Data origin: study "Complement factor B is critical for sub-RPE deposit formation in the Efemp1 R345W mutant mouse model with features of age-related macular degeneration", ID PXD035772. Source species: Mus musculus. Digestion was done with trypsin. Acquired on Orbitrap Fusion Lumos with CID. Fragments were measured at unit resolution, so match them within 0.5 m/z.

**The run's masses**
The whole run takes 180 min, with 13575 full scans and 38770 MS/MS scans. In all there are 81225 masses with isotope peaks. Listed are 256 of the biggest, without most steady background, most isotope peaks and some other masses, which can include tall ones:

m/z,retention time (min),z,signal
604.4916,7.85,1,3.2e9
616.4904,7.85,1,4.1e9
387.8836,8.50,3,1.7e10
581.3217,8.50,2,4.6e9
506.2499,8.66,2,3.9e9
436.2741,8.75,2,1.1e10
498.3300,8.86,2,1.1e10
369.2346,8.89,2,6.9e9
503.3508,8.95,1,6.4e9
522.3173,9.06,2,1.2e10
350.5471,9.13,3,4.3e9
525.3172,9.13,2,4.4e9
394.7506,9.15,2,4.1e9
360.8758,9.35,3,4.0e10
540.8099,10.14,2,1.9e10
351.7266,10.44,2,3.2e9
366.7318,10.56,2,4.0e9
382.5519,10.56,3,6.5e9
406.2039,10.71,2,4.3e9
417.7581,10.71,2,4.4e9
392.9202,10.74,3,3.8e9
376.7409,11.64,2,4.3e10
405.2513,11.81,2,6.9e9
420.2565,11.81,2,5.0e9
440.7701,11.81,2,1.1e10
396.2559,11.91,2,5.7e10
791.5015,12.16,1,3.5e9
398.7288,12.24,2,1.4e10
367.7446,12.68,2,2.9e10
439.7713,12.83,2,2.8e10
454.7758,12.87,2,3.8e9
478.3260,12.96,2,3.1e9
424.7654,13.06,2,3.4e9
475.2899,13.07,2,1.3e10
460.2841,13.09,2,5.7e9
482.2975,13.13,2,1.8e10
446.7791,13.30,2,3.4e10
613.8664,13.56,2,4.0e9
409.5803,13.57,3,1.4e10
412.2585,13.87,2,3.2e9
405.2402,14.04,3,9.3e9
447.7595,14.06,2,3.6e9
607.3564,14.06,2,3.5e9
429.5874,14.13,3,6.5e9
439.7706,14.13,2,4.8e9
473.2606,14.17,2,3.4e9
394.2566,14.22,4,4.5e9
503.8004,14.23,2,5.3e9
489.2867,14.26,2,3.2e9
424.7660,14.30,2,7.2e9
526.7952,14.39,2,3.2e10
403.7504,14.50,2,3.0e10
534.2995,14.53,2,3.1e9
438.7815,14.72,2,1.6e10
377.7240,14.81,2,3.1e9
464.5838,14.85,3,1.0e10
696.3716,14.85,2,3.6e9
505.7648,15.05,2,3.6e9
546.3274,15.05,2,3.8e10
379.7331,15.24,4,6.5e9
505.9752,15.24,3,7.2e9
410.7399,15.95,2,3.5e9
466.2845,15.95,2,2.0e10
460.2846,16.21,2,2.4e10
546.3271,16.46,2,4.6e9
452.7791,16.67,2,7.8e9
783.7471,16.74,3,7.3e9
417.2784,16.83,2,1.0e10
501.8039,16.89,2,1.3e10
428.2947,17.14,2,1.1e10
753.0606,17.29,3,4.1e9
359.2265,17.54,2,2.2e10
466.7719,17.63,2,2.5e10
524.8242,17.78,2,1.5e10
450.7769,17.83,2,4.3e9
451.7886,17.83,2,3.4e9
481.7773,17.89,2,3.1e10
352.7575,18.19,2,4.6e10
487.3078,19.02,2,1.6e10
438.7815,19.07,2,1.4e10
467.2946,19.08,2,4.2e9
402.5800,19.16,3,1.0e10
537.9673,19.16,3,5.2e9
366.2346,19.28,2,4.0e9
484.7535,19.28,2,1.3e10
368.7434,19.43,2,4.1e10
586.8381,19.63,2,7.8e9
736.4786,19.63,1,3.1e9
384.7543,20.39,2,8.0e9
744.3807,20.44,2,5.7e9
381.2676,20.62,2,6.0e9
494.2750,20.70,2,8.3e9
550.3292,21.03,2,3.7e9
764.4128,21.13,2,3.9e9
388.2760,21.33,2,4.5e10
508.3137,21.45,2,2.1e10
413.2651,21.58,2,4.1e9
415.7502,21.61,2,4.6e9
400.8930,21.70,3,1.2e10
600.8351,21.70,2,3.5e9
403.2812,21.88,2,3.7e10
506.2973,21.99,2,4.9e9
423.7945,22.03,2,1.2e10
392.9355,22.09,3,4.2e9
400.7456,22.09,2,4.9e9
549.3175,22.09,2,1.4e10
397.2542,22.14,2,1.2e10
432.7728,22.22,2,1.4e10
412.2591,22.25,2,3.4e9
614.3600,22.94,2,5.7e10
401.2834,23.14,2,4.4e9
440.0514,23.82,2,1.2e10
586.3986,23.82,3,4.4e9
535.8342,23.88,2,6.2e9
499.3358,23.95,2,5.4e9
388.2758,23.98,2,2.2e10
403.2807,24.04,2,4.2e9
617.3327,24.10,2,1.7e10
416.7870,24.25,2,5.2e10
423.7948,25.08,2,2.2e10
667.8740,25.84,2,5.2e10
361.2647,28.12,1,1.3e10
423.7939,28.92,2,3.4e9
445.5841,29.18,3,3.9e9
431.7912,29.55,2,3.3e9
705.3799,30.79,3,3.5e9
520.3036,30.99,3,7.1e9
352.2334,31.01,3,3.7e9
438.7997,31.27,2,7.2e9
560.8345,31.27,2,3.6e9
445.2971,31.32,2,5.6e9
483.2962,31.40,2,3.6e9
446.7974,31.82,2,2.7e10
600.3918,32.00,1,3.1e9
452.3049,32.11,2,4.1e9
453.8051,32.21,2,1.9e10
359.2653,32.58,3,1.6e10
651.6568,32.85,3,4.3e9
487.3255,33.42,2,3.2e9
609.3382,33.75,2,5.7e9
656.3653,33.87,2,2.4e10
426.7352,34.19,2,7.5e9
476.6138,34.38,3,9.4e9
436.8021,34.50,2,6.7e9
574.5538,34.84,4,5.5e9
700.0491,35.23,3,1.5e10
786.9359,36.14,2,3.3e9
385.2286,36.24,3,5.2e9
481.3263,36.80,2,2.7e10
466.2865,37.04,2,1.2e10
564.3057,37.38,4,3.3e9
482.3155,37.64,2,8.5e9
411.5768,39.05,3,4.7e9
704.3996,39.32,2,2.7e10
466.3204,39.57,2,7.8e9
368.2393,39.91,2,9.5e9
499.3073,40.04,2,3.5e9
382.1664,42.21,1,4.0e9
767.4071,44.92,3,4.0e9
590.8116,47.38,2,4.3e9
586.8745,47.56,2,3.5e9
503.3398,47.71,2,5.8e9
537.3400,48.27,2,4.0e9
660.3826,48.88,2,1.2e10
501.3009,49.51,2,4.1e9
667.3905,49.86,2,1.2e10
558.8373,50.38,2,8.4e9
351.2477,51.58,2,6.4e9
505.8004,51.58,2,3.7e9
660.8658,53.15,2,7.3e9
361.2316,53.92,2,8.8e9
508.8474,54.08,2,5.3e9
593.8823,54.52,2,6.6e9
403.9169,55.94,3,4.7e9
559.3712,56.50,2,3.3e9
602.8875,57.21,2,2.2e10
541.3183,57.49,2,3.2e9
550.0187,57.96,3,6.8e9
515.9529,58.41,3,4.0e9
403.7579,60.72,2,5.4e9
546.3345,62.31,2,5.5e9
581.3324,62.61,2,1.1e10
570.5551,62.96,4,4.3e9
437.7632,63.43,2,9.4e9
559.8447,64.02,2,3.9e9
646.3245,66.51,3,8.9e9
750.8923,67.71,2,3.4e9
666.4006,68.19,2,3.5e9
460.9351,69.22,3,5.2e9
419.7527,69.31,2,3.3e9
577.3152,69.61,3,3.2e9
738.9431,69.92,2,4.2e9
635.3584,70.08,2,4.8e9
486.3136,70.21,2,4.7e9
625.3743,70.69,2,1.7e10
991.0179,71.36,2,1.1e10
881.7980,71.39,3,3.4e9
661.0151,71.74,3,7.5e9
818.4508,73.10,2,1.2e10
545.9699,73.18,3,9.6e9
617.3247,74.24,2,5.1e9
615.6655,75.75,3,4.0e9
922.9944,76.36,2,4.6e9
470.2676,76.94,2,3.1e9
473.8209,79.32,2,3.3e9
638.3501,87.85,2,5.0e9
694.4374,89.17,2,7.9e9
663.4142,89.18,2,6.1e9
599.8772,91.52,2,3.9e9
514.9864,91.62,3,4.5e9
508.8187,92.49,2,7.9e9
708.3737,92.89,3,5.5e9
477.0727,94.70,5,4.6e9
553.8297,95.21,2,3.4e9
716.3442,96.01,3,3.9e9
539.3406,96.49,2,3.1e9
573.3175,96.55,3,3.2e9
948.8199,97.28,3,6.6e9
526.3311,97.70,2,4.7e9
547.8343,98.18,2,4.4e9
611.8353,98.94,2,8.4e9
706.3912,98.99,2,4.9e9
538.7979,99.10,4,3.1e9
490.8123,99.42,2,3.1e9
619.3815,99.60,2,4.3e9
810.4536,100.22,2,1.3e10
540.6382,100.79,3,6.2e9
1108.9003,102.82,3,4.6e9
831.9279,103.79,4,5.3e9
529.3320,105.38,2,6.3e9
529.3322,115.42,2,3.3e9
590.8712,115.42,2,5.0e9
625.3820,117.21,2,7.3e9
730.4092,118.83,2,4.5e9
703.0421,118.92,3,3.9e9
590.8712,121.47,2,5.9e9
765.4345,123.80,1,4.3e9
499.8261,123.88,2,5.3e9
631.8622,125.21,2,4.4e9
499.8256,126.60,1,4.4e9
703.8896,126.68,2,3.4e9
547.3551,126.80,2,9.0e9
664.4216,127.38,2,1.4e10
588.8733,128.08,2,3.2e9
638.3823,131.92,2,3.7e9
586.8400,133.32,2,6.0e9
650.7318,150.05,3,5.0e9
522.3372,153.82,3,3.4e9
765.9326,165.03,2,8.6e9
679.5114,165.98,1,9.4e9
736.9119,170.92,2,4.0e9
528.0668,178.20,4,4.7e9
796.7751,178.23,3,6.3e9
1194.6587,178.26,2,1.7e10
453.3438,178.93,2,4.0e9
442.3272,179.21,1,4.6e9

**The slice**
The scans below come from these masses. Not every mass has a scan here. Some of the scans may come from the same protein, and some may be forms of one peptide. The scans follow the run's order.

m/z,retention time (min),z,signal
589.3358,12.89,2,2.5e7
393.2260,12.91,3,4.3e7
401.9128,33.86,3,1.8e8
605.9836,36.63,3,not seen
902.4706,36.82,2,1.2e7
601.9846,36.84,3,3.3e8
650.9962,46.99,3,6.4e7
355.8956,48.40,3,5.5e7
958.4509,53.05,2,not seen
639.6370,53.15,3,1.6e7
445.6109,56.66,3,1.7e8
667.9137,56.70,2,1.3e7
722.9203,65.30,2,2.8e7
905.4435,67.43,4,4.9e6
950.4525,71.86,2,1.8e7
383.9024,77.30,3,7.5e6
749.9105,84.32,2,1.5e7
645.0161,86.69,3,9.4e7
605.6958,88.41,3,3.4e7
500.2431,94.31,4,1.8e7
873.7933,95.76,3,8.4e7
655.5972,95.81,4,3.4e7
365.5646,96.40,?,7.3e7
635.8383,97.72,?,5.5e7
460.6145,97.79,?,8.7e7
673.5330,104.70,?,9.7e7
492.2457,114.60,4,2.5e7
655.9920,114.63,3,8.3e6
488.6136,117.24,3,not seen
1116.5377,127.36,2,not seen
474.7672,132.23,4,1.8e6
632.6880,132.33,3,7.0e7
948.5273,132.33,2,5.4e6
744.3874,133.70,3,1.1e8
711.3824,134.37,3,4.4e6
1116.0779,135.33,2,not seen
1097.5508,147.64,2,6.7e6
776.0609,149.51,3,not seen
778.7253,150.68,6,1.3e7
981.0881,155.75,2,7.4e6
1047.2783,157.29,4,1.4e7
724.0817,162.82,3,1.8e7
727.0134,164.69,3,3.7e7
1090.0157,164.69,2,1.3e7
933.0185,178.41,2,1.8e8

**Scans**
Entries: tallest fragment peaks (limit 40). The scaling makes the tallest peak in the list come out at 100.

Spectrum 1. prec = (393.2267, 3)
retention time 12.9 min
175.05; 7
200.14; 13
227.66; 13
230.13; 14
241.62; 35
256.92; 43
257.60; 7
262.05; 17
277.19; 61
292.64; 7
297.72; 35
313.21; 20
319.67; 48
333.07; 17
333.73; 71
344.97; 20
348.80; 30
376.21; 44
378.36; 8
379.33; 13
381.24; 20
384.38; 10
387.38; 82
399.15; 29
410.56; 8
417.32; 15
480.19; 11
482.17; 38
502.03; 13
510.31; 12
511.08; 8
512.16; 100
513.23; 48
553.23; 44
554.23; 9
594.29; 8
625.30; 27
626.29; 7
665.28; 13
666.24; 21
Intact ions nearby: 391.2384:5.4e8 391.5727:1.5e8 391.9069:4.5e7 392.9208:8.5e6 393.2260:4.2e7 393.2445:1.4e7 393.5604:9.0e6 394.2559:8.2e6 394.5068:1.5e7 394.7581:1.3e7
Candidates, best first:
* (+229.16)-DHAILHSR | 0.99
Source protein: ADP-dependent glucokinase (Adpgk, Q8VDL4)
Assigned peaks: 512.16: y4, 387.38: p-H2O+++, 333.73: b4++, 277.19: b3++, 553.23: b3, 256.92: y4++, 482.17: b2, 241.62: b2++, 348.80: y6++, 399.15: y3, 625.30: y5, 666.24: b4, 313.21: y5++, 344.97: b1, 262.05: y2, 417.32: y7++, 200.14: y3++, 554.23: b3 isotope, 626.29: y5 isotope, 175.05: y1

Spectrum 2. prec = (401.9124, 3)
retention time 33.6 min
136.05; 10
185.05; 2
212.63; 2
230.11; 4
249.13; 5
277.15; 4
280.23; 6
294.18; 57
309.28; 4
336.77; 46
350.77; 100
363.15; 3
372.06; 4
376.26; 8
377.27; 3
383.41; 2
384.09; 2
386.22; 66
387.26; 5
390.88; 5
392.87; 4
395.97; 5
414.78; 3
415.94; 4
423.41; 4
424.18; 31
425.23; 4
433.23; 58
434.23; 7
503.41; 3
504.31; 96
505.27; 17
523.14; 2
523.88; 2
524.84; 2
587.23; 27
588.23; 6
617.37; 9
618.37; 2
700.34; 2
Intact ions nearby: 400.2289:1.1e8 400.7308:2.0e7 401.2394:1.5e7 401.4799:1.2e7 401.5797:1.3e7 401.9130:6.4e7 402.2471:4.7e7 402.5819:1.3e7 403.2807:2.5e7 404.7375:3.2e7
Candidates, best first:
* (+229.16)-GHYLAGK(+229.16) | 0.99
Source protein: Nebulin (Neb, A0A571BF58)
Assigned peaks: 350.77: b4++, 504.31: y3, 386.22: b5++, 433.23: y2, 294.18: b3++, 424.18: b2, 587.23: b3, 505.27: y3 isotope, 136.05: Y immonium, 617.37: y4, 376.26: y1, 434.23: y2 isotope, 588.23: b3 isotope, 390.88: y5++, 309.28: y4++, 425.23: b2 isotope, 414.78: b6++, 377.27: y1 isotope, 618.37: y4 isotope, 700.34: b4

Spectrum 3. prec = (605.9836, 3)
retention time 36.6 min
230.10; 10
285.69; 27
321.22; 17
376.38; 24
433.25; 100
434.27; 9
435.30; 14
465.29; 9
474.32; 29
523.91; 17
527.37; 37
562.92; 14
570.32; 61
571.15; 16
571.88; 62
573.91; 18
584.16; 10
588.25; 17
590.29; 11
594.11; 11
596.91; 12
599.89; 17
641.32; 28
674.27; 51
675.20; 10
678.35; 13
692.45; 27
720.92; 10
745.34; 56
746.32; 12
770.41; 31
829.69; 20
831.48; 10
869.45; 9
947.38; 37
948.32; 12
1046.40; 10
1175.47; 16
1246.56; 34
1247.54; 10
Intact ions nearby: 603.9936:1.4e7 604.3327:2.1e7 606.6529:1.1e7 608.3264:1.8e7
Candidates, best first:
* (+229.16)-ASNGDAW(+15.99)VEAHGK(+229.16) | 0.90
Source protein: Stress-70 protein, mitochondrial (Hspa9, P38647)
Assigned peaks: 433.25: y2, 571.88: y8++, 570.32: y3, 745.34: b6, 674.27: b5, 527.37: y7-H2O++, 947.38: b7, 1246.56: b10, 770.41: y5, 474.32: b7++ or a3, 641.32: y4, 692.45: b11++, 285.69: y3++, 376.38: y1, 321.22: y4++, 588.25: b9++, 523.91: b8++, 1175.47: b9, 571.15: y3 isotope, 562.92: y8-H2O++, 435.30: y6++, 948.32: b7 isotope, 746.32: b6 isotope, 720.92: b12++, 1046.40: b8, 1247.54: b10 isotope, 675.20: b5 isotope, 434.27: y2 isotope, 465.29: b7-H2O++, 869.45: y6

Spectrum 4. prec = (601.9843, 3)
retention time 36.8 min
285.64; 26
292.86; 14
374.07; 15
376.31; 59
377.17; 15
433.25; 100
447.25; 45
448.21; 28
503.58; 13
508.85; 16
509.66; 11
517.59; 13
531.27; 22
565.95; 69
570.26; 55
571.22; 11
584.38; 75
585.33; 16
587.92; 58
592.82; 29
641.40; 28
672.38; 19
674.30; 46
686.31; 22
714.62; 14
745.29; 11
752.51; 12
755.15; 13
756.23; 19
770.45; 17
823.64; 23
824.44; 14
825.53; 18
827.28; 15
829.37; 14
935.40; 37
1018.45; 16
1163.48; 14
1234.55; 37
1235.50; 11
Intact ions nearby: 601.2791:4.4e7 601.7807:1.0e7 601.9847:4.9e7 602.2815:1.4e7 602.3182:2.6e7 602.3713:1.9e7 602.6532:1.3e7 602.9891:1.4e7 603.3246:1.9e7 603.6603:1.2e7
Against scan 3, the neutral mass is about 12.00 Da lighter. The peaks in common include that scan's b5, b6, y1, y2, y3, y3++, y4 and y5. Shifted by that mass, divided by the ion's charge: scan 3's b7 to 935.40, b8++ to 517.59, b9 to 1163.48, b10 to 1234.55, b11++ to 686.31.
Candidates, best first:
* (+229.16)-ASNGDAW(+3.99)VEAHGK(+229.16) | 0.90
Source protein: Stress-70 protein, mitochondrial (Hspa9, P38647)
Assigned peaks: 433.25: y2, 565.95: y8++, 376.31: y1, 570.26: y3, 674.30: b5, 1234.55: b10, 935.40: b7, 641.40: y4, 285.64: y3++, 686.31: b11++, 531.27: a4, 770.45: y5, 508.85: b8-H2O++, 377.17: y1 isotope, 714.62: b12++, 1163.48: b9, 517.59: b8++, 752.51: y12++, 1235.50: b10 isotope, 745.29: b6, 571.22: y3 isotope

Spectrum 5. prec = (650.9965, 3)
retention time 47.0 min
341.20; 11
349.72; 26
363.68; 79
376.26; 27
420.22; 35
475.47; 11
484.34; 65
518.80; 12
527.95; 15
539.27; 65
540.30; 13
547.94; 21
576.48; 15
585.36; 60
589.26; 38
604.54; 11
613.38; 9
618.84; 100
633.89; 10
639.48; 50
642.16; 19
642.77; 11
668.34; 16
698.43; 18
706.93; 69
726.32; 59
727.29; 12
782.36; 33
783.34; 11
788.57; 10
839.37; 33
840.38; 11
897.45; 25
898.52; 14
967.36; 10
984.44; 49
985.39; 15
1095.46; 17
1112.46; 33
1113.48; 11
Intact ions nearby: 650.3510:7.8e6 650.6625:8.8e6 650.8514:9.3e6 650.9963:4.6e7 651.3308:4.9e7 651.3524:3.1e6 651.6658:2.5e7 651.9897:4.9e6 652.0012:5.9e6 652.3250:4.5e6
Candidates, best first:
* (+229.16)-NMNHIQSDNEYK(+229.16) | 0.99
Source protein: Nebulin (Neb, A0A571BF58)
Assigned peaks: 363.68: b4++, 706.93: b10++, 484.34: b6++, 539.27: y2, 585.36: b8++, 726.32: b4, 984.44: y6, 589.26: b3, 420.22: b5++, 1112.46: y7, 782.36: y4, 839.37: b5, 376.26: y1, 897.45: y5, 547.94: y7-H2O++, 642.16: b9++, 1095.46: y7-NH3, 668.34: y3, 985.39: y6 isotope, 576.48: b8-H2O++, 527.95: b7++, 898.52: y5 isotope, 540.30: y2 isotope, 727.29: b4 isotope, 518.80: b7-H2O++, 840.38: b5 isotope, 783.34: y4 isotope, 1113.48: y7 isotope, 967.36: b6, 788.57: b11++, 613.38: y8++

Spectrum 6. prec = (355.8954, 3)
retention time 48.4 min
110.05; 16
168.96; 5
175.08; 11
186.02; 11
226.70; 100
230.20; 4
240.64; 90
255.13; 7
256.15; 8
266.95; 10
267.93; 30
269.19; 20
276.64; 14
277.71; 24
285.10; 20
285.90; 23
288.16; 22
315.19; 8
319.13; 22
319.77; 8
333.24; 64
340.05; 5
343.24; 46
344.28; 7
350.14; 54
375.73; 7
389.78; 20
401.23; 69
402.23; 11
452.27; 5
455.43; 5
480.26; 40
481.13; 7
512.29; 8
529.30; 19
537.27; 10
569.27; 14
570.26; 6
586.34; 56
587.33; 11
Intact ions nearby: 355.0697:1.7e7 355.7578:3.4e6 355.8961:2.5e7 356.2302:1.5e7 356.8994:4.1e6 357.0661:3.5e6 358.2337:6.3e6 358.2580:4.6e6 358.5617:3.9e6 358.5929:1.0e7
Candidates, best first:
* (+229.16)-LHGQLLR | 0.99
Source protein: Golgi integral membrane protein 4 (Golim4, Q8BXA1)
Assigned peaks: 240.64: b2++, 401.23: y3, 333.24: b4++, 586.34: y5, 350.14: p-H2O+++, 343.24: b1, 480.26: b2, 288.16: y2, 389.78: b5++, 269.19: b3++, 529.30: y4, 110.05: H immonium, 569.27: y5-NH3, 175.08: y1, 587.33: y5 isotope, 402.23: y3 isotope, 537.27: b3, 315.19: a1, 512.29: y4-NH3, 256.15: y4-H2O++, 481.13: b2 isotope, 570.26: y5-NH3 isotope, 452.27: a2

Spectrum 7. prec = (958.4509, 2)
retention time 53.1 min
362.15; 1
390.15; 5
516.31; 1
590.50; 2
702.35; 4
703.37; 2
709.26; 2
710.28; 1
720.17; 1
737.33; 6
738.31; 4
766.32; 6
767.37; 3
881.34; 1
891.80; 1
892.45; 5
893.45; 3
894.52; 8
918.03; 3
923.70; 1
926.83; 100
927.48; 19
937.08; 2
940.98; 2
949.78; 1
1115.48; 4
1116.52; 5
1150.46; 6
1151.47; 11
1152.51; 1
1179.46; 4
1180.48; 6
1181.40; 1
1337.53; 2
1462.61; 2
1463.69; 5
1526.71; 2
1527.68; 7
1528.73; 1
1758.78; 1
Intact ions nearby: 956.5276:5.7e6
Candidates, best first:
* (+229.16)-C(+57.02)PSYPGSGDGEM(+15.99)GK(+229.16) | 0.90
Source protein: GDP-mannose 4,6 dehydratase (Gmds, Q8K0C9)
Assigned peaks: 1150.46: b9, 737.33: b4, 766.32: y5, 390.15: b1, 738.31: b4 isotope, 767.37: y5 isotope, 1526.71: y13, 362.15: a1, 881.34: y6

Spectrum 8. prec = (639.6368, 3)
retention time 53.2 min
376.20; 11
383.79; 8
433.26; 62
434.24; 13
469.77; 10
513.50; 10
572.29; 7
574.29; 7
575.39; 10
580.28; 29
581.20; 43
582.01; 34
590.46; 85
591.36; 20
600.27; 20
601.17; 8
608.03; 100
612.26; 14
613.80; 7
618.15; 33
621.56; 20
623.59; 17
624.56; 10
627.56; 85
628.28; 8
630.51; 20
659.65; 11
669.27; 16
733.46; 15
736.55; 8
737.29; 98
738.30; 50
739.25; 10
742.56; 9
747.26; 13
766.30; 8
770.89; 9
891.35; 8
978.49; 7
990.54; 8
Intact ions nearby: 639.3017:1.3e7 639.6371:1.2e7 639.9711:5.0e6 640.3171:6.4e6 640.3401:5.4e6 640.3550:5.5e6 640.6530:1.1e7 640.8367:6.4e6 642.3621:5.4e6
Candidates, best first:
* (+229.16)-C(+57.02)PSYPGSGDGEM(+15.99)GK(+229.16) isolated at M+1 | 0.99
Source protein: GDP-mannose 4,6 dehydratase (Gmds, Q8K0C9)
Assigned peaks: 737.29: b4, 590.46: y10++, 433.26: y2, 738.30: b4 isotope, 580.28: y3, 669.27: b11++, 733.46: b12-H2O++, 434.24: y2 isotope, 376.20: y1, 469.77: y7++, 513.50: y8++, 770.89: b13++, 742.56: b12++, 383.79: y5++, 891.35: b6, 766.30: y5, 574.29: b3, 978.49: b7

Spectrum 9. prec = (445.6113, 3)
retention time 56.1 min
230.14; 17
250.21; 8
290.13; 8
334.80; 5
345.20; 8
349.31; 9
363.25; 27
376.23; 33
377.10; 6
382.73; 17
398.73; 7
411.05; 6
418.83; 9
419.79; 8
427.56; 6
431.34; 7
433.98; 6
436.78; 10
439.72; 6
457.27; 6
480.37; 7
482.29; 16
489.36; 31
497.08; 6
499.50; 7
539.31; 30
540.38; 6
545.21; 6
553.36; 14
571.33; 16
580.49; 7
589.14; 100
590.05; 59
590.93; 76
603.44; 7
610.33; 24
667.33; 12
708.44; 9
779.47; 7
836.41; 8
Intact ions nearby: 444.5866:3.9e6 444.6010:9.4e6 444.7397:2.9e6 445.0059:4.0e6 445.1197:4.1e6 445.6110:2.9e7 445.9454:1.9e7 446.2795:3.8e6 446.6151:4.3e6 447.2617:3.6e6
Candidates, best first:
* (+229.16)-IRPEAYK(+229.16) | 0.95
Source protein: Nebulin (Neb, A0A571BF58)
Assigned peaks: 376.23: y1, 539.31: y2, 363.25: b4++, 610.33: y3, 482.29: b2-NH3, 708.44: b4-NH3, 418.83: y5++, 836.41: y5, 250.21: b2++, 779.47: b5-NH3, 398.73: b5++, 480.37: b6++, 540.38: y2 isotope, 377.10: y1 isotope

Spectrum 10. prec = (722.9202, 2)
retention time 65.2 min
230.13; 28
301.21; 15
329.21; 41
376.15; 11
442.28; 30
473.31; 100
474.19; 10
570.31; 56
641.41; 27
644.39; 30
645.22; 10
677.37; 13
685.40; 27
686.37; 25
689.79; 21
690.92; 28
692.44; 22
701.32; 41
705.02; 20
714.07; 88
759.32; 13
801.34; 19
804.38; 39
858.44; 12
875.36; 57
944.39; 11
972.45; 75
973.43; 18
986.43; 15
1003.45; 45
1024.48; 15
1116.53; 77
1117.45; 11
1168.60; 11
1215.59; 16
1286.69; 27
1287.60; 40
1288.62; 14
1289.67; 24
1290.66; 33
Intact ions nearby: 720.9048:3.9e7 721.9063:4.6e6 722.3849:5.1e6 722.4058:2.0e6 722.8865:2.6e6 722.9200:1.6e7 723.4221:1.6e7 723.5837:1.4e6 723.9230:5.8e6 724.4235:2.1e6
Candidates, best first:
* (+229.16)-VIQAC(+57.02)GNPK(+229.16) | 0.99
Source protein: Glypican-1 (Gpc1, Q9QZF2)
Assigned peaks: 473.31: y2, 714.07: p-H2O++, 1116.53: y8, 972.45: b7, 875.36: y6, 570.31: b3, 1003.45: y7, 329.21: b1, 804.38: y5, 644.39: y4, 442.28: b2, 641.41: b4, 801.34: b5, 973.43: b7 isotope, 301.21: a1, 986.43: y7-NH3, 858.44: b6, 1117.45: y8 isotope, 376.15: y1, 645.22: y4 isotope, 474.19: y2 isotope

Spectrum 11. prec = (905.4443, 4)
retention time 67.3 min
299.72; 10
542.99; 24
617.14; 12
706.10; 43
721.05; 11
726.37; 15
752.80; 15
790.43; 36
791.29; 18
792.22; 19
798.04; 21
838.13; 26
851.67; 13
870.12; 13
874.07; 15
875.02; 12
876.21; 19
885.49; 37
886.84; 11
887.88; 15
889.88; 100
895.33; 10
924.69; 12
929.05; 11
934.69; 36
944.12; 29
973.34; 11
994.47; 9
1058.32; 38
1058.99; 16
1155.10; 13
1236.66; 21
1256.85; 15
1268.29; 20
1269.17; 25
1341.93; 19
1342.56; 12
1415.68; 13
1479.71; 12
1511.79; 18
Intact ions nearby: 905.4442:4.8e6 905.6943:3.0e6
Candidates, best first:
* (+229.16)-RPDTGASGLP(+15.99)GRP(+15.99)GPP(+15.99)GPP(+15.99)GPP(+15.99)GENGFP(+15.99)GQM(+15.99)GIR | 0.35
Source protein: Collagen alpha-1(IX) chain (Col9a1, Q05722), if the peptide is right
Assigned peaks: 706.10: b12++ or b20+++, 1058.32: b20++, 790.43: y7, 944.12: b27+++, 838.13: y16++ or b24+++, 542.99: b9++, 1236.66: b11-H2O, 1268.29: y25++, 1341.93: b26++, 791.29: y7 isotope, 752.80: y14++, 1415.68: b27++, 924.69: b17++, 973.34: b18++, 299.72: b3++, 994.47: y9

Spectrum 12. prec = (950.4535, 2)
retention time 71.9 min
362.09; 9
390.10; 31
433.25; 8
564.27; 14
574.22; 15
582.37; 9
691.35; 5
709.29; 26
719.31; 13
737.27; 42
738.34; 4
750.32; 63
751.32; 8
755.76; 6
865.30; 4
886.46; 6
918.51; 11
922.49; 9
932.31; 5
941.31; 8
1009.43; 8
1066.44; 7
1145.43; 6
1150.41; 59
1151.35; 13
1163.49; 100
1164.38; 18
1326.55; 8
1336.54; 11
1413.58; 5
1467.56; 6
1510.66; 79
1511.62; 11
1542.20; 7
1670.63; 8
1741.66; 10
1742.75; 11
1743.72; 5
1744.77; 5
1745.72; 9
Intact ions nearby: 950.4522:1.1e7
Against scan 7, this peptide measures about 15.99 Da lighter. The peaks in common include scan 7's b1, b4 and b9. Shifted by that mass: that scan's y5 to 750.32, y6 to 865.30, y13 to 1510.66.
Candidates, best first:
* (+229.16)-C(+57.02)PSYPGSGDGEMGK(+229.16) | 0.99
Source protein: GDP-mannose 4,6 dehydratase (Gmds, Q8K0C9)
Assigned peaks: 1163.49: y10, 1510.66: y13, 750.32: y5, 1150.41: b9, 737.27: b4, 390.10: b1, 709.29: a4, 1164.38: y10 isotope, 574.22: b3, 564.27: y3, 1151.35: b9 isotope, 719.31: b4-H2O, 1511.62: y13 isotope, 1336.54: b11, 582.37: y10++, 362.09: a1, 922.49: y7, 1009.43: y8, 751.32: y5 isotope, 433.25: y2, 941.31: p-H2O++, 1326.55: y11, 1066.44: y9, 755.76: y13++, 1145.43: y10-H2O, 1467.56: b12, 1413.58: y12, 865.30: y6, 738.34: b4 isotope

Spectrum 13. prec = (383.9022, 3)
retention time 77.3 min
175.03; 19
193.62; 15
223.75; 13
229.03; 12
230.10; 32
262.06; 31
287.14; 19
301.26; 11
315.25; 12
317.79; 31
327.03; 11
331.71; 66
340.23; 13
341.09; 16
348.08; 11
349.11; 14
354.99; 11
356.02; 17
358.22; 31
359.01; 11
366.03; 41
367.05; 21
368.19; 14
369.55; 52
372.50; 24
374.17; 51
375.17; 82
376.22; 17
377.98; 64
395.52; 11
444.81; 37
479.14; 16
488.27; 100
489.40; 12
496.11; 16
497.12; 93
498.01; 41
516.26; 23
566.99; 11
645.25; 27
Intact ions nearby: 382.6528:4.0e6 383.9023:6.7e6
Candidates, best first:
* (+229.16)-RFELLSR | 0.95
Source protein: EH domain binding protein 1-like 1 (Ehbp1l1, E9QP49)
Assigned peaks: 488.27: y4 or b6++, 375.17: y3, 331.71: b3++, 377.98: p-H2O+++, 444.81: b5++, 358.22: a1, 262.06: y2, 645.25: b3-NH3, 516.26: b2-NH3, 175.03: y1, 376.22: y3 isotope, 193.62: b1++

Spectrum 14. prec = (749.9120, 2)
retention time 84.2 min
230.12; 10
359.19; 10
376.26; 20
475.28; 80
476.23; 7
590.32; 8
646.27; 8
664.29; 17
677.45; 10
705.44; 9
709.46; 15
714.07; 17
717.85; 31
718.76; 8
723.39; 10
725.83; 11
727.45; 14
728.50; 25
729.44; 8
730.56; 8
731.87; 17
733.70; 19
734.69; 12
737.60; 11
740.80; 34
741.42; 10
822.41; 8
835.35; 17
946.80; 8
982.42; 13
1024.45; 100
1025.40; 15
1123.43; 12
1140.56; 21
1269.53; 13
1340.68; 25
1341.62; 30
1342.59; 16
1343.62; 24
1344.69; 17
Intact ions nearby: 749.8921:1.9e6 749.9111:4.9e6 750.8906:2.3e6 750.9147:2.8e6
Candidates, best first:
* (+229.16)-EGTFSASDVK(+229.16) | 0.99
Source protein: Mucin-1 (Muc1, Q02496)
Assigned peaks: 1024.45: b8, 475.28: y2, 740.80: p-H2O++, 1140.56: y9, 376.26: y1, 835.35: y6, 664.29: b4, 1025.40: b8 isotope, 982.42: y7, 1123.43: b9, 677.45: y4, 359.19: b1, 590.32: y3, 822.41: b6, 646.27: b4-H2O, 476.23: y2 isotope

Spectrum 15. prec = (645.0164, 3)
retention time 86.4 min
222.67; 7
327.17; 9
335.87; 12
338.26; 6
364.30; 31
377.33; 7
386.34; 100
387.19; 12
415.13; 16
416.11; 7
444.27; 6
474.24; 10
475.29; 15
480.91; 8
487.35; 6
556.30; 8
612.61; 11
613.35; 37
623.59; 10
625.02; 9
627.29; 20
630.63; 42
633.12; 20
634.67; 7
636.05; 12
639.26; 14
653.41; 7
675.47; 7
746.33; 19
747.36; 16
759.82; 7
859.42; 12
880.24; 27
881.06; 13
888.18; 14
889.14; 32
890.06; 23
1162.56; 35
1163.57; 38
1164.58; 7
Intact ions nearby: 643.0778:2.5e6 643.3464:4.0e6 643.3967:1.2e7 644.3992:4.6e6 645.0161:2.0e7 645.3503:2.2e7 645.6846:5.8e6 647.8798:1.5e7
Candidates, best first:
* (+229.16)-GQPYAITSDTPELRR | 0.99
Source protein: Nebulin (Neb, A0A571BF58)
Assigned peaks: 386.34: y6++, 1162.56: b9, 880.24: b14++, 746.33: b5, 415.13: b2, 639.26: p-H2O+++, 335.87: y5++, 859.42: b6, 623.59: b10-H2O++, 480.91: b7++, 556.30: y4-NH3, 222.67: y3++, 653.41: y5-NH3, 759.82: y13++, 675.47: b4, 444.27: y3, 338.26: b4++, 487.35: y8++

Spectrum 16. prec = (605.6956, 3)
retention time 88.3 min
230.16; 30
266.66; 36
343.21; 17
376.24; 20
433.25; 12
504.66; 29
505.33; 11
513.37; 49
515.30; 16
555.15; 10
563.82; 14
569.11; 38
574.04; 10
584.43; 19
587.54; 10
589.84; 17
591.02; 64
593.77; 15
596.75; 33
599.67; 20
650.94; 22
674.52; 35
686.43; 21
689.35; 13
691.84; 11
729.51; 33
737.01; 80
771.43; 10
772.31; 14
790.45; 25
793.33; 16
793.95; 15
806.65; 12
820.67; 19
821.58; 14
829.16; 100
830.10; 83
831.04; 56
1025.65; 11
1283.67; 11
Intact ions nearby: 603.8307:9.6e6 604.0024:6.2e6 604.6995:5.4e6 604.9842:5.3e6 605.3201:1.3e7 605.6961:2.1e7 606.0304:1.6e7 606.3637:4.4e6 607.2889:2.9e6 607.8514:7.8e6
Candidates, best first:
* (+229.16)-LTASSTPPALDRK(+229.16) | 0.99
Source protein: Exportin-4 (Xpo4, Q9ESJ0)
Assigned peaks: 737.01: y12++, 513.37: y7++, 266.66: y2++, 790.45: b6, 650.94: y10++, 686.43: y11++, 599.67: p-H2O+++, 376.24: y1, 584.43: b4-H2O, 343.21: b1, 515.30: b3, 563.82: y8++, 689.35: b5, 1283.67: b11, 1025.65: y7

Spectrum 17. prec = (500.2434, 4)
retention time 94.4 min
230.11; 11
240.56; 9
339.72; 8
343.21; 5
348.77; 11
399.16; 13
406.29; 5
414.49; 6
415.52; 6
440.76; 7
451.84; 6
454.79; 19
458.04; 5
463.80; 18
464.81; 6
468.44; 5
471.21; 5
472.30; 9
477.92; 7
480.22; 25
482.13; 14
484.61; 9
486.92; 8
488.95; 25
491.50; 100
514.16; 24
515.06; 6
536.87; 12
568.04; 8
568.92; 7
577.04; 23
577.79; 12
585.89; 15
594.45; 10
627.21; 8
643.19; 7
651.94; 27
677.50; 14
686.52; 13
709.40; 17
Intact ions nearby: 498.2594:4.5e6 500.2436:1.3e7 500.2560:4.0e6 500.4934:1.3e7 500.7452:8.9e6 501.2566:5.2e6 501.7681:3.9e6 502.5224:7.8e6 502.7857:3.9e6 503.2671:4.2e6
Candidates, best first:
* (+229.16)-LHTDDDLNW(+31.99)LDHSR | 0.90
Source protein: Talin-2 (Tln2, Q71LX4)
Assigned peaks: 651.94: y10++, 480.22: b2 or y7++, 514.16: y4, 463.80: b6++, 709.40: y11++, 677.50: b9-H2O++, 399.16: y3, 686.52: b9++, 536.87: y8++, 348.77: b4++, 594.45: y9++, 240.56: b2++, 627.21: y5, 515.06: y4 isotope, 343.21: b1, 406.29: b5++

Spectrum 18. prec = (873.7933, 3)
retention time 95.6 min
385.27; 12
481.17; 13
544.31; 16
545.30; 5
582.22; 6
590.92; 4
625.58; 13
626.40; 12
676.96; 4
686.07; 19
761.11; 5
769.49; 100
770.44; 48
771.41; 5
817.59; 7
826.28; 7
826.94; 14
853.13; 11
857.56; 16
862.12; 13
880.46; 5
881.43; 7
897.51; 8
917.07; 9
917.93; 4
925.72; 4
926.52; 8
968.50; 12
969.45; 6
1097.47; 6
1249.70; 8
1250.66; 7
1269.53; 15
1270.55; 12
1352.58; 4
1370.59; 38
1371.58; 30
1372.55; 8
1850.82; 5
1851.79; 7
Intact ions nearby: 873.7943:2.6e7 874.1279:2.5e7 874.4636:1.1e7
Candidates, best first:
* (+229.16)-TSDYGQSETATPALAQPQPAK(+229.16) | 0.90
Source protein: Nebulin (Neb, A0A571BF58)
Assigned peaks: 769.49: y5, 770.44: y5 isotope, 1370.59: b11, 1371.58: b11 isotope, 686.07: b11++, 544.31: y3, 1269.53: b10, 625.58: y10++, 862.12: b15++, 968.50: y7, 1270.55: b10 isotope, 385.27: y5++, 853.13: b15-H2O++, 917.07: b16-H2O++, 897.51: y6, 1249.70: y10, 1851.79: b16 isotope, 881.43: b6, 1250.66: y10 isotope, 1097.47: b8, 969.45: y7 isotope, 1850.82: b16, 545.30: y3 isotope, 880.46: y6-NH3, 1352.58: b11-H2O, 676.96: b11-H2O++

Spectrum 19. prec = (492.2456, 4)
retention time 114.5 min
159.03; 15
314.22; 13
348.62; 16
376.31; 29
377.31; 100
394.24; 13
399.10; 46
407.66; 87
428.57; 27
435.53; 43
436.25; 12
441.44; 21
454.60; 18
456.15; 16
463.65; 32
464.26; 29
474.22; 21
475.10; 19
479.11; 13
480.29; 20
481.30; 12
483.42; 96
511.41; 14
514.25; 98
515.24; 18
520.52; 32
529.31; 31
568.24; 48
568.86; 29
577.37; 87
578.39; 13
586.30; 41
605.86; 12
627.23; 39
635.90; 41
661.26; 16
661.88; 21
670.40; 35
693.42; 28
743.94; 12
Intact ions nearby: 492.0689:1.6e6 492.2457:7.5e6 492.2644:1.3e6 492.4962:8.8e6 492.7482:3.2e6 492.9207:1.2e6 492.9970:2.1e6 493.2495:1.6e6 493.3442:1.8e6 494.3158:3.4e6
Compared with scan 17, this peptide measures about 31.99 Da lighter. The peaks in common include scan 17's b4++, b6++, y3, y4 and y5. Moved by the same mass, divided by the ion's charge: that scan's b9++ to 670.40, y10++ to 635.90, y11++ to 693.42.
Candidates, best first:
* (+229.16)-LHTDDDLNWLDHSR | 0.99
Source protein: Talin-2 (Tln2, Q71LX4)
Assigned peaks: 514.25: y4, 577.37: b8++, 399.10: y3, 635.90: y10++, 627.23: y5, 670.40: b9++, 520.52: b7++ or y8++, 463.65: b6++, 464.26: y7++, 693.42: y11++, 480.29: b2, 515.24: y4 isotope, 348.62: b4++, 661.26: b9-H2O++, 159.03: W immonium, 511.41: b7-H2O++, 314.22: y5++, 743.94: y12++

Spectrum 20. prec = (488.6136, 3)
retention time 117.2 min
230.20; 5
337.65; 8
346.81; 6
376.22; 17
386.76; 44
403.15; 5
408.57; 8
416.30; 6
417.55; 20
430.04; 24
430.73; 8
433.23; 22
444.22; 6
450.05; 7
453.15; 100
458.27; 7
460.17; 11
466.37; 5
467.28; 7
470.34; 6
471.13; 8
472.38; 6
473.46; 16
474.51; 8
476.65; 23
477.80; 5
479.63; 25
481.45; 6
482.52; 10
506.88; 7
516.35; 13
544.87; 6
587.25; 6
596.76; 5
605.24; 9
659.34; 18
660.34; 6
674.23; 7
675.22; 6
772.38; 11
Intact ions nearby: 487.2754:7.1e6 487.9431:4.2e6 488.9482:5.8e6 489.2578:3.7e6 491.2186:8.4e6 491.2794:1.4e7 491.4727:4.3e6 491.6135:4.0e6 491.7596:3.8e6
Candidates, best first:
* (+229.16)-NIMALSDGGK(+229.16) | 0.99
Source protein: Calbindin (Calb1, P12658)
Assigned peaks: 386.76: b5++, 433.23: y2, 659.34: b4, 376.22: y1, 516.35: b8++, 772.38: b5, 482.52: p-H2O+++, 605.24: y4, 337.65: y5-H2O++, 660.34: b4 isotope, 346.81: y5++, 544.87: b9++, 587.25: y4-H2O, 416.30: y2-NH3, 403.15: y6++

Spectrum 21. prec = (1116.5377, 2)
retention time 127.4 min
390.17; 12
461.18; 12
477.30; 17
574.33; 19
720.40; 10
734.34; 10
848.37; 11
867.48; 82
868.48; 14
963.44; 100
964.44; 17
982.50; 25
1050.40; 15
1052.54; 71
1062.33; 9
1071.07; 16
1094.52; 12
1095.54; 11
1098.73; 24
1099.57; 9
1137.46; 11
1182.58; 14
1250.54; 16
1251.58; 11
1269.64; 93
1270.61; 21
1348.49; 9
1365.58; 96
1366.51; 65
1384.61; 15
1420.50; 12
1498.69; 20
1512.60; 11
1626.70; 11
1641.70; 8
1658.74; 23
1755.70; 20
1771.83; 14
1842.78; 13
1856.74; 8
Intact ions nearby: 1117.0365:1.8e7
Candidates, best first:
* (+229.16)-C(+57.02)ALC(+57.02)NDSSLDFNETK(+229.16) | 0.99
Source protein: Sarcoplasmic/endoplasmic reticulum calcium ATPase 1 (Atp2a1, Q8R429)
Assigned peaks: 963.44: b6, 1365.58: b10, 1269.64: y9, 867.48: y5, 1366.51: b10 isotope, 982.50: y6, 1658.74: y12, 1270.61: y9 isotope, 1498.69: y11, 1755.70: b13, 574.33: b3, 477.30: y2, 1250.54: b9, 1050.40: b7, 1384.61: y10, 1182.58: y8, 868.48: y5 isotope, 1771.83: y13, 1842.78: y14, 390.17: b1, 461.18: b2, 1626.70: b12, 1512.60: b11, 1095.54: y7, 1137.46: b8, 848.37: b5, 734.34: b4, 720.40: y4, 1348.49: b10-NH3, 1856.74: b14, 1641.70: y12-NH3

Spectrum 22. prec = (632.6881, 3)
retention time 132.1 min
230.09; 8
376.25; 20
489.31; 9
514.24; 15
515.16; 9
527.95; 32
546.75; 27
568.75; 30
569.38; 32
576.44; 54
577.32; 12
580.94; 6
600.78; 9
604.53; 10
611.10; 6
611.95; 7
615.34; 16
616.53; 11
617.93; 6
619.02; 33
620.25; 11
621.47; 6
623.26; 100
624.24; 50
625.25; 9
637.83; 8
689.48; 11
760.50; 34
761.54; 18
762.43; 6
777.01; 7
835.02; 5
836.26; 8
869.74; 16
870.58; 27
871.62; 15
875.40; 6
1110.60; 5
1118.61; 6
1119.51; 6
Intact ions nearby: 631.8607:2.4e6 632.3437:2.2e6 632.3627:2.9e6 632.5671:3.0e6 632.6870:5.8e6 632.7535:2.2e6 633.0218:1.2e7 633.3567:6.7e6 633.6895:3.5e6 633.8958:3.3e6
Candidates, best first:
* (+229.16)-DYDLREDAISIK(+229.16) | 0.99
Source protein: Nebulin (Neb, A0A571BF58)
Assigned peaks: 623.26: b3, 576.44: y3, 624.24: b3 isotope, 760.50: y5, 568.75: b7++, 376.25: y1, 761.54: y5 isotope, 577.32: y3 isotope, 689.48: y4, 604.53: b8++, 489.31: y2, 637.83: y9++, 1118.61: b7-H2O, 580.94: y8++

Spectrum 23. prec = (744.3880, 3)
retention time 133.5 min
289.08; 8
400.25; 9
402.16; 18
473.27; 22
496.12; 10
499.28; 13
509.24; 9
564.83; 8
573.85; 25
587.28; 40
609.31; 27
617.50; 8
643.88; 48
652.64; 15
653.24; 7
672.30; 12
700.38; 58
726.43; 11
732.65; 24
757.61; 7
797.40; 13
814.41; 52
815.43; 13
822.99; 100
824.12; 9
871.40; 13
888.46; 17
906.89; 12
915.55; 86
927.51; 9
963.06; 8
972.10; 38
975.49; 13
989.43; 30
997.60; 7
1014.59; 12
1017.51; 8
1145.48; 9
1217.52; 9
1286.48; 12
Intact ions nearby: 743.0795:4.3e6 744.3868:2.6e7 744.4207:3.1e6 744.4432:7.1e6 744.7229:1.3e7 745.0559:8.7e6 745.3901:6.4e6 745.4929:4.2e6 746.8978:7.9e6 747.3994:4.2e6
Candidates, best first:
* (+229.16)-LSGGQSEEEASLNLNAINR | 0.99
Source protein: Fructose-bisphosphate aldolase C (Aldoc, P05063)
Assigned peaks: 822.99: b14++, 915.55: b16++, 700.38: y6, 814.41: y7, 643.88: b11-H2O++, 587.28: y5, 972.10: b17++, 989.43: a8, 609.31: b10++, 573.85: b9++, 473.27: y4, 402.16: y3, 888.46: b7, 652.64: b11++, 815.43: y7 isotope, 797.40: y7-NH3, 499.28: y9-NH3++ or y9-H2O++, 672.30: b5 or y12++, 1014.59: y9, 906.89: b16-H2O++ or b16-NH3++, 1217.52: b10, 509.24: b8++, 927.51: y8, 1017.51: b8, 564.83: b9-H2O++, 289.08: y2, 963.06: b17-H2O++, 997.60: y9-NH3, 757.61: b13-H2O++

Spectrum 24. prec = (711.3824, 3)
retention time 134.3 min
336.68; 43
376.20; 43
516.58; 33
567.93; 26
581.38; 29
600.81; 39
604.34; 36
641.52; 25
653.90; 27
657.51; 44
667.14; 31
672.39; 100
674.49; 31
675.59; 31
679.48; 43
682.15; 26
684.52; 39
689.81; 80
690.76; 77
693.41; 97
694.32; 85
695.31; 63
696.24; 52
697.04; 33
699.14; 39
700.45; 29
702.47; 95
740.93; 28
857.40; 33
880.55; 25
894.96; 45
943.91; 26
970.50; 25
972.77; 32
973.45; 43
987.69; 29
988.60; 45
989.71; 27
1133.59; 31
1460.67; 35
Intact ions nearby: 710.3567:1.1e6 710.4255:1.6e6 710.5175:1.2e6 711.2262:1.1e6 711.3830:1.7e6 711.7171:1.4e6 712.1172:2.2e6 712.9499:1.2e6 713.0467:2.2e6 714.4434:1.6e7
Candidates, best first:
* (+229.16)-LEQ(+0.98)GQAIDDLM(+15.99)PAQK(+229.16) | 0.80
Source protein: Creatine kinase B-type (Ckb, Q04447), if the peptide is right
Assigned peaks: 672.39: y4, 657.51: b10++, 376.20: y1, 336.68: y4++, 600.81: b9++, 1460.67: b11, 857.40: b6, 970.50: b7

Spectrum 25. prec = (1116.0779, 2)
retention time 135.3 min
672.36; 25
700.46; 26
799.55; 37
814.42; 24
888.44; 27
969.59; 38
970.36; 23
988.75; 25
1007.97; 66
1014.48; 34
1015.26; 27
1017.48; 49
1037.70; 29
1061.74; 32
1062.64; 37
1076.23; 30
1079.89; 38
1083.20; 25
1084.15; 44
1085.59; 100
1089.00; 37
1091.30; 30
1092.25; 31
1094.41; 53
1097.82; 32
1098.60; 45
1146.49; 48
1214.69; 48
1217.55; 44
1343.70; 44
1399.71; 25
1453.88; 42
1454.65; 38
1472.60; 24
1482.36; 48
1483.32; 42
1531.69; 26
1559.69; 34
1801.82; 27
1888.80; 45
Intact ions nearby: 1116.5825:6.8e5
The same neutral mass as scan 23, at another charge, but 2 min later. Shared peaks include scan 23's b7, b8, b10, y6, y7 and y9.
Candidates, best first:
* (+229.16)-LSGGQSEEEASLNLNAINR | 0.99
Source protein: Fructose-bisphosphate aldolase C (Aldoc, P05063)
Assigned peaks: 1085.59: y10, 1017.48: b8, 1214.69: y11, 1146.49: b9, 1888.80: y18, 1343.70: y12, 1217.55: b10, 1559.69: y14, 1014.48: y9, 888.44: b7, 1801.82: y17, 700.46: y6, 1531.69: b13, 672.36: b5, 1399.71: b12-H2O, 1472.60: y13, 814.42: y7

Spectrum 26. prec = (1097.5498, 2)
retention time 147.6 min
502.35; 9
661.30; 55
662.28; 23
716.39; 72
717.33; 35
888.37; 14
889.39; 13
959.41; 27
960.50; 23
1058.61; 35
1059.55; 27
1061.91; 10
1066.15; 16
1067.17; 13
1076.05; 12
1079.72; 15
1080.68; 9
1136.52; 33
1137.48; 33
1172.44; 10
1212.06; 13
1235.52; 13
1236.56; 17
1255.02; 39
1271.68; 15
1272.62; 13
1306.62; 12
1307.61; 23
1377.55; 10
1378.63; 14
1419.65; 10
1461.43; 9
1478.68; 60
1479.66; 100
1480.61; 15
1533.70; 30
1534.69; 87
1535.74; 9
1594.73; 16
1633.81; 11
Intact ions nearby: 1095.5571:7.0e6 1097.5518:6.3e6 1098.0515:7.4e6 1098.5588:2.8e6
Candidates, best first:
* (+229.16)-GTGGVDTAAVGGVFDVSNADR | 0.99
Source protein: Creatine kinase B-type (Ckb, Q04447)
Assigned peaks: 716.39: b6, 1478.68: y15, 661.30: y6, 717.33: b6 isotope, 1058.61: b10, 1136.52: y11, 1533.70: b15, 1059.55: b10 isotope, 959.41: b9, 662.28: y6 isotope, 1271.68: b13, 888.37: b8, 1235.52: y12, 1272.62: b13 isotope, 1306.62: y13, 1172.44: b12, 1377.55: y14, 502.35: b4

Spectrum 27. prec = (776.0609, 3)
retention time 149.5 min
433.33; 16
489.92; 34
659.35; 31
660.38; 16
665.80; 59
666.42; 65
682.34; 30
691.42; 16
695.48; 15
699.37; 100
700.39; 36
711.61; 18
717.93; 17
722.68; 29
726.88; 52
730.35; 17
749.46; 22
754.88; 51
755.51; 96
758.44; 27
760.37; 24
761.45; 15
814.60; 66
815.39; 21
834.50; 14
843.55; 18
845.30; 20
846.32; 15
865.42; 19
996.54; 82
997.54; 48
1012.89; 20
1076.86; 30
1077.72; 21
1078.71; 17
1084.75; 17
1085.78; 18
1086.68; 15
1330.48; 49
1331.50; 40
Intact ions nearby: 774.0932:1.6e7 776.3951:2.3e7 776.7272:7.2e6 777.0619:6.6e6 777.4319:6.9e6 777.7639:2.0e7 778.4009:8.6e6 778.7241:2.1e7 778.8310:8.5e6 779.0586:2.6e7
Candidates, best first:
* (+229.16)-VGNAQPSLPDC(+57.02)LDAGDLAQR | 0.90
Source protein: EH domain binding protein 1-like 1 (Ehbp1l1, E9QP49)
Assigned peaks: 699.37: b5, 996.54: b8, 814.60: y15++, 665.80: y12++, 1330.48: y12, 997.54: b8 isotope, 1331.50: y12 isotope, 700.39: b5 isotope, 659.35: y6, 682.34: b5-NH3, 1076.86: b19++, 722.68: y13++, 1012.89: b18++, 845.30: y8, 865.42: b7-H2O, 730.35: y7, 660.38: y6 isotope, 834.50: b14++

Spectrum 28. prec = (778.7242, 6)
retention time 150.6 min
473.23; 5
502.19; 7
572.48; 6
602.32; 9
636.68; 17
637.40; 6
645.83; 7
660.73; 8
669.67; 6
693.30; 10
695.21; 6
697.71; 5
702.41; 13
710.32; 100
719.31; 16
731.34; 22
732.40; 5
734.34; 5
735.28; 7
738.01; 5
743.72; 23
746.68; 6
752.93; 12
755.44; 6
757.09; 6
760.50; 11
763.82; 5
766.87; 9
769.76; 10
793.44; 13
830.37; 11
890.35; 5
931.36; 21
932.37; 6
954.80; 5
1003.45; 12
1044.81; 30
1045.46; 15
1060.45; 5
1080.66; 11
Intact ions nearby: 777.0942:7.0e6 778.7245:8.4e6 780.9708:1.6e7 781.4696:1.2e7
Candidates, best first: no confident match

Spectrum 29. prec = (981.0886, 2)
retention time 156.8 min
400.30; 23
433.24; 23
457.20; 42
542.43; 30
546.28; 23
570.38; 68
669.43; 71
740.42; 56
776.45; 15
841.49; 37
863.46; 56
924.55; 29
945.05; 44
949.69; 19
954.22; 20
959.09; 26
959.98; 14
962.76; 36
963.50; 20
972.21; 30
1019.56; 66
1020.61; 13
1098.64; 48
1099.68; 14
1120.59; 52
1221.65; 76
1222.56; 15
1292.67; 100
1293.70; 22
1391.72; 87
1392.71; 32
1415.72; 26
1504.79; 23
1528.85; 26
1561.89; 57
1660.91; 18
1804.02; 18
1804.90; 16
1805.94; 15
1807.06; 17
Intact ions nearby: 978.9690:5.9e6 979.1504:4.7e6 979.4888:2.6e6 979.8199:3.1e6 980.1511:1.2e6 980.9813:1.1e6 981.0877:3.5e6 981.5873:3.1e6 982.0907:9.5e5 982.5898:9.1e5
Candidates, best first:
* (+229.16)-AVGIVATTGVSTEIGK(+229.16) | 0.99
Source protein: Sarcoplasmic/endoplasmic reticulum calcium ATPase 1 (Atp2a1, Q8R429)
Assigned peaks: 1292.67: y11, 1391.72: y12, 1221.65: y10, 669.43: b5, 570.38: b4, 1019.56: y8, 1561.89: y14, 740.42: b6, 863.46: y6, 1120.59: y9, 1098.64: b10, 457.20: b3, 841.49: b7, 1392.71: y12 isotope, 972.21: p-H2O++, 542.43: a4, 924.55: b8-H2O, 1415.72: b13, 1528.85: b14, 400.30: b2, 433.24: y2, 546.28: y3, 1504.79: y13, 1293.70: y11 isotope, 1660.91: y15, 776.45: y5, 1222.56: y10 isotope, 1099.68: b10 isotope, 1020.61: y8 isotope

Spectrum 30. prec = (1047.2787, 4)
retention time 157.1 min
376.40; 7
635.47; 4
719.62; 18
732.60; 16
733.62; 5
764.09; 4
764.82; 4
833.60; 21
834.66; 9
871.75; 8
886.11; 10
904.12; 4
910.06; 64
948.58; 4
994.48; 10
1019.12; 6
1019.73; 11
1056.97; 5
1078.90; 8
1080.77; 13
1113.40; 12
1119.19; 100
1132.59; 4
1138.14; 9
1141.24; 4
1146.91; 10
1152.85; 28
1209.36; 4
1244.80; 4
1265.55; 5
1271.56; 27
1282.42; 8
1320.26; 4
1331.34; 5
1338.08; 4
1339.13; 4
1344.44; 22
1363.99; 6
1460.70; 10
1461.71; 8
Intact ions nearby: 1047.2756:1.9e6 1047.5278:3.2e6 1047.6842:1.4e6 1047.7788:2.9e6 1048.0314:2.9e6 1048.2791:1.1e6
Candidates, best first:
* (+229.16)-ILISLATGNREEGGENRDQAQEDAQEIADTPSGDK(+229.16) | 0.90
Source protein: Annexin (Anxa6, F8WIT2)
Assigned peaks: 833.60: y6, 732.60: y5, 1019.73: y8, 1460.70: y12, 834.66: y6 isotope, 1282.42: y34+++, 1461.71: y12 isotope, 376.40: y1, 1019.12: b26+++, 1363.99: b23++, 733.62: y5 isotope, 948.58: y7, 1209.36: y20++, 635.47: y4, 1132.59: y9, 764.09: b12++

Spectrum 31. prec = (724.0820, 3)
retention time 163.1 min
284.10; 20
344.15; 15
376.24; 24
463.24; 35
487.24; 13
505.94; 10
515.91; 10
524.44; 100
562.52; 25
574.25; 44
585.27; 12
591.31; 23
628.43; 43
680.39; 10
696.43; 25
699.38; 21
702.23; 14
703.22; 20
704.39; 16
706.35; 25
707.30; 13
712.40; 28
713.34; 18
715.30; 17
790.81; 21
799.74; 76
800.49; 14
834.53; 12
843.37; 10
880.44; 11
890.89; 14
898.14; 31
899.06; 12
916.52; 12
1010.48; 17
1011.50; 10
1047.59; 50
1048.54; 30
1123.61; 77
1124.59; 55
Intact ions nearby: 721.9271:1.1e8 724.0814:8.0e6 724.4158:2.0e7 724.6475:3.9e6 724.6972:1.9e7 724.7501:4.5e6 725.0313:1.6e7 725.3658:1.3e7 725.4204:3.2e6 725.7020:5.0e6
Candidates, best first:
* (+229.16)-ANVNVPADIPVM(+15.99)LQSK(+229.16) | 0.90
Source protein: Nebulin (Neb, A0A571BF58)
Assigned peaks: 524.44: y7++, 1123.61: b9, 1124.59: b9 isotope, 1047.59: y7, 574.25: y3-NH3, 628.43: b4, 463.24: y2, 898.14: b15++, 1048.54: y7 isotope, 562.52: b9++, 376.24: y1, 591.31: y3, 699.38: a5, 790.81: b13++, 1010.48: b8, 704.39: y4, 505.94: b8++, 1011.50: b8 isotope

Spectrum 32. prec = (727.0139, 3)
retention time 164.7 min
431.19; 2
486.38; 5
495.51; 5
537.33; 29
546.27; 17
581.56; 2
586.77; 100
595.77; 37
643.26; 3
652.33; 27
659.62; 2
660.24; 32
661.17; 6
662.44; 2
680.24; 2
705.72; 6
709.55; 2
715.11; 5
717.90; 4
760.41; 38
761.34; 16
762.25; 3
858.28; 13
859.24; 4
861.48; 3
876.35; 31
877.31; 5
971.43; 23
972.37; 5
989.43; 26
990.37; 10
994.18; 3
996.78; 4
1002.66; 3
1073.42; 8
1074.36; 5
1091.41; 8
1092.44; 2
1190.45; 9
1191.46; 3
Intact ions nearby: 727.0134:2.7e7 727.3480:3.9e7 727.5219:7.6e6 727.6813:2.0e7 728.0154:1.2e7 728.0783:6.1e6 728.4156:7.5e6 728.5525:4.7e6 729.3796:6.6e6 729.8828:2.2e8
Candidates, best first:
* (+229.16)-SMSYYETVLDTPEMQR | 0.90
Source protein: Nebulin (Neb, A0A571BF58)
Assigned peaks: 760.41: b11++, 595.77: b8++ or y10++, 660.24: y5, 876.35: y7, 652.33: b9++, 989.43: y8, 971.43: y8-H2O, 546.27: b7++ or y4-NH3, 761.34: y6, 858.28: y7-H2O, 1190.45: b8, 1073.42: b7-H2O, 1091.41: b7, 661.17: y5 isotope, 877.31: y7 isotope, 1074.36: b7-H2O isotope, 859.24: y7-H2O isotope, 762.25: y6 isotope, 861.48: b5, 1191.46: b8 isotope, 1092.44: b7 isotope, 680.24: b4-H2O

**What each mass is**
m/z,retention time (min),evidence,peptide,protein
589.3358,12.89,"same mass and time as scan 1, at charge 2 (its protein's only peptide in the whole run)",(+229.16)-DHAILHSR,Adpgk (rests on one peptide)
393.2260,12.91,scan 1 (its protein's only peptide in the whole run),(+229.16)-DHAILHSR,Adpgk (rests on one peptide)
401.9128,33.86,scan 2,(+229.16)-GHYLAGK(+229.16),Neb
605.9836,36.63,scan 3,(+229.16)-ASNGDAW(+15.99)VEAHGK(+229.16),Hspa9
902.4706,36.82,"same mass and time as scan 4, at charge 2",(+229.16)-ASNGDAW(+3.99)VEAHGK(+229.16),Hspa9
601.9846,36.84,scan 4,(+229.16)-ASNGDAW(+3.99)VEAHGK(+229.16),Hspa9
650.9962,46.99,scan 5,(+229.16)-NMNHIQSDNEYK(+229.16),Neb
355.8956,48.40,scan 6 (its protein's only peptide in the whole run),(+229.16)-LHGQLLR,Golim4 (rests on one peptide)
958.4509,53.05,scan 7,(+229.16)-C(+57.02)PSYPGSGDGEM(+15.99)GK(+229.16),Gmds
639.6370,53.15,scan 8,(+229.16)-C(+57.02)PSYPGSGDGEM(+15.99)GK(+229.16) isolated at M+1,Gmds
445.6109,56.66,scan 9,(+229.16)-IRPEAYK(+229.16),Neb
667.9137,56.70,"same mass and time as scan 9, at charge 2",(+229.16)-IRPEAYK(+229.16),Neb
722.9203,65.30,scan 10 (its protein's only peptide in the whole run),(+229.16)-VIQAC(+57.02)GNPK(+229.16),Gpc1 (rests on one peptide)
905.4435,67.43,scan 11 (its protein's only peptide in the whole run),(+229.16)-RPDTGASGLP(+15.99)GRP(+15.99)GPP(+15.99)GPP(+15.99)GPP(+15.99)GENGFP(+15.99)GQM(+15.99)GIR (only a guess),"Col9a1, if the peptide is right (rests on one peptide)"
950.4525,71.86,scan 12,(+229.16)-C(+57.02)PSYPGSGDGEMGK(+229.16),Gmds
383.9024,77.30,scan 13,(+229.16)-RFELLSR,Ehbp1l1
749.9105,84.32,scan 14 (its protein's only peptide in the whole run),(+229.16)-EGTFSASDVK(+229.16),Muc1 (rests on one peptide)
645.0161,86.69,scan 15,(+229.16)-GQPYAITSDTPELRR,Neb
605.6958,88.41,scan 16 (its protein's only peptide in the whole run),(+229.16)-LTASSTPPALDRK(+229.16),Xpo4 (rests on one peptide)
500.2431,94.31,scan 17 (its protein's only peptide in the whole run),(+229.16)-LHTDDDLNW(+31.99)LDHSR,Tln2 (rests on one peptide)
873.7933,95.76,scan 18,(+229.16)-TSDYGQSETATPALAQPQPAK(+229.16),Neb
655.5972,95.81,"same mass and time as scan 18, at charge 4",(+229.16)-TSDYGQSETATPALAQPQPAK(+229.16),Neb
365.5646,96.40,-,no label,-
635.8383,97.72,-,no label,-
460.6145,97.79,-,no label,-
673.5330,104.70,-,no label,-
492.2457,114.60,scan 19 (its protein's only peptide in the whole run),(+229.16)-LHTDDDLNWLDHSR,Tln2 (rests on one peptide)
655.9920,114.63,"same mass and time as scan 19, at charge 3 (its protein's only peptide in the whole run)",(+229.16)-LHTDDDLNWLDHSR,Tln2 (rests on one peptide)
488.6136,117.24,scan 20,(+229.16)-NIMALSDGGK(+229.16),Calb1
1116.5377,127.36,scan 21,(+229.16)-C(+57.02)ALC(+57.02)NDSSLDFNETK(+229.16),Atp2a1
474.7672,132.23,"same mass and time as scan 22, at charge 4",(+229.16)-DYDLREDAISIK(+229.16),Neb
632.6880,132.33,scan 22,(+229.16)-DYDLREDAISIK(+229.16),Neb
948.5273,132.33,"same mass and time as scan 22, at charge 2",(+229.16)-DYDLREDAISIK(+229.16),Neb
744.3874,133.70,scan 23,(+229.16)-LSGGQSEEEASLNLNAINR,Aldoc
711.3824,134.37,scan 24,(+229.16)-LEQ(+0.98)GQAIDDLM(+15.99)PAQK(+229.16) (uncertain),"Ckb, if the peptide is right"
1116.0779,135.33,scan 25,(+229.16)-LSGGQSEEEASLNLNAINR,Aldoc
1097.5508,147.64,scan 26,(+229.16)-GTGGVDTAAVGGVFDVSNADR,Ckb
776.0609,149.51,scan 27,(+229.16)-VGNAQPSLPDC(+57.02)LDAGDLAQR,Ehbp1l1
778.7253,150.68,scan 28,no label,-
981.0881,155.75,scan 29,(+229.16)-AVGIVATTGVSTEIGK(+229.16),Atp2a1
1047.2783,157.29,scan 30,(+229.16)-ILISLATGNREEGGENRDQAQEDAQEIADTPSGDK(+229.16),Anxa6
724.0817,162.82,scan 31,(+229.16)-ANVNVPADIPVM(+15.99)LQSK(+229.16),Neb
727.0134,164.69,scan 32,(+229.16)-SMSYYETVLDTPEMQR,Neb
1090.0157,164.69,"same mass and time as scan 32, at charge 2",(+229.16)-SMSYYETVLDTPEMQR,Neb
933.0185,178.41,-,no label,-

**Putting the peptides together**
- Scans 2, 5, 9, 15, 18, 22, 31 and 32: 8 peptides of Nebulin (Neb, A0A571BF58). These scans cover residues 39-59, 105-119, 2153-2164, 3979-3990, 4388-4394, 4428-4443, 5228-5234 and 6850-6865 of its 7523 residues.
- Scans 13 and 27: 2 peptides of EH domain binding protein 1-like 1 (Ehbp1l1, E9QP49). These scans cover residues 1335-1354 and 1632-1638 of its 1718 residues.
- Scans 21 and 29: 2 peptides of Sarcoplasmic/endoplasmic reticulum calcium ATPase 1 (Atp2a1, Q8R429). These scans cover residues 219-234 and 417-431 of its 994 residues.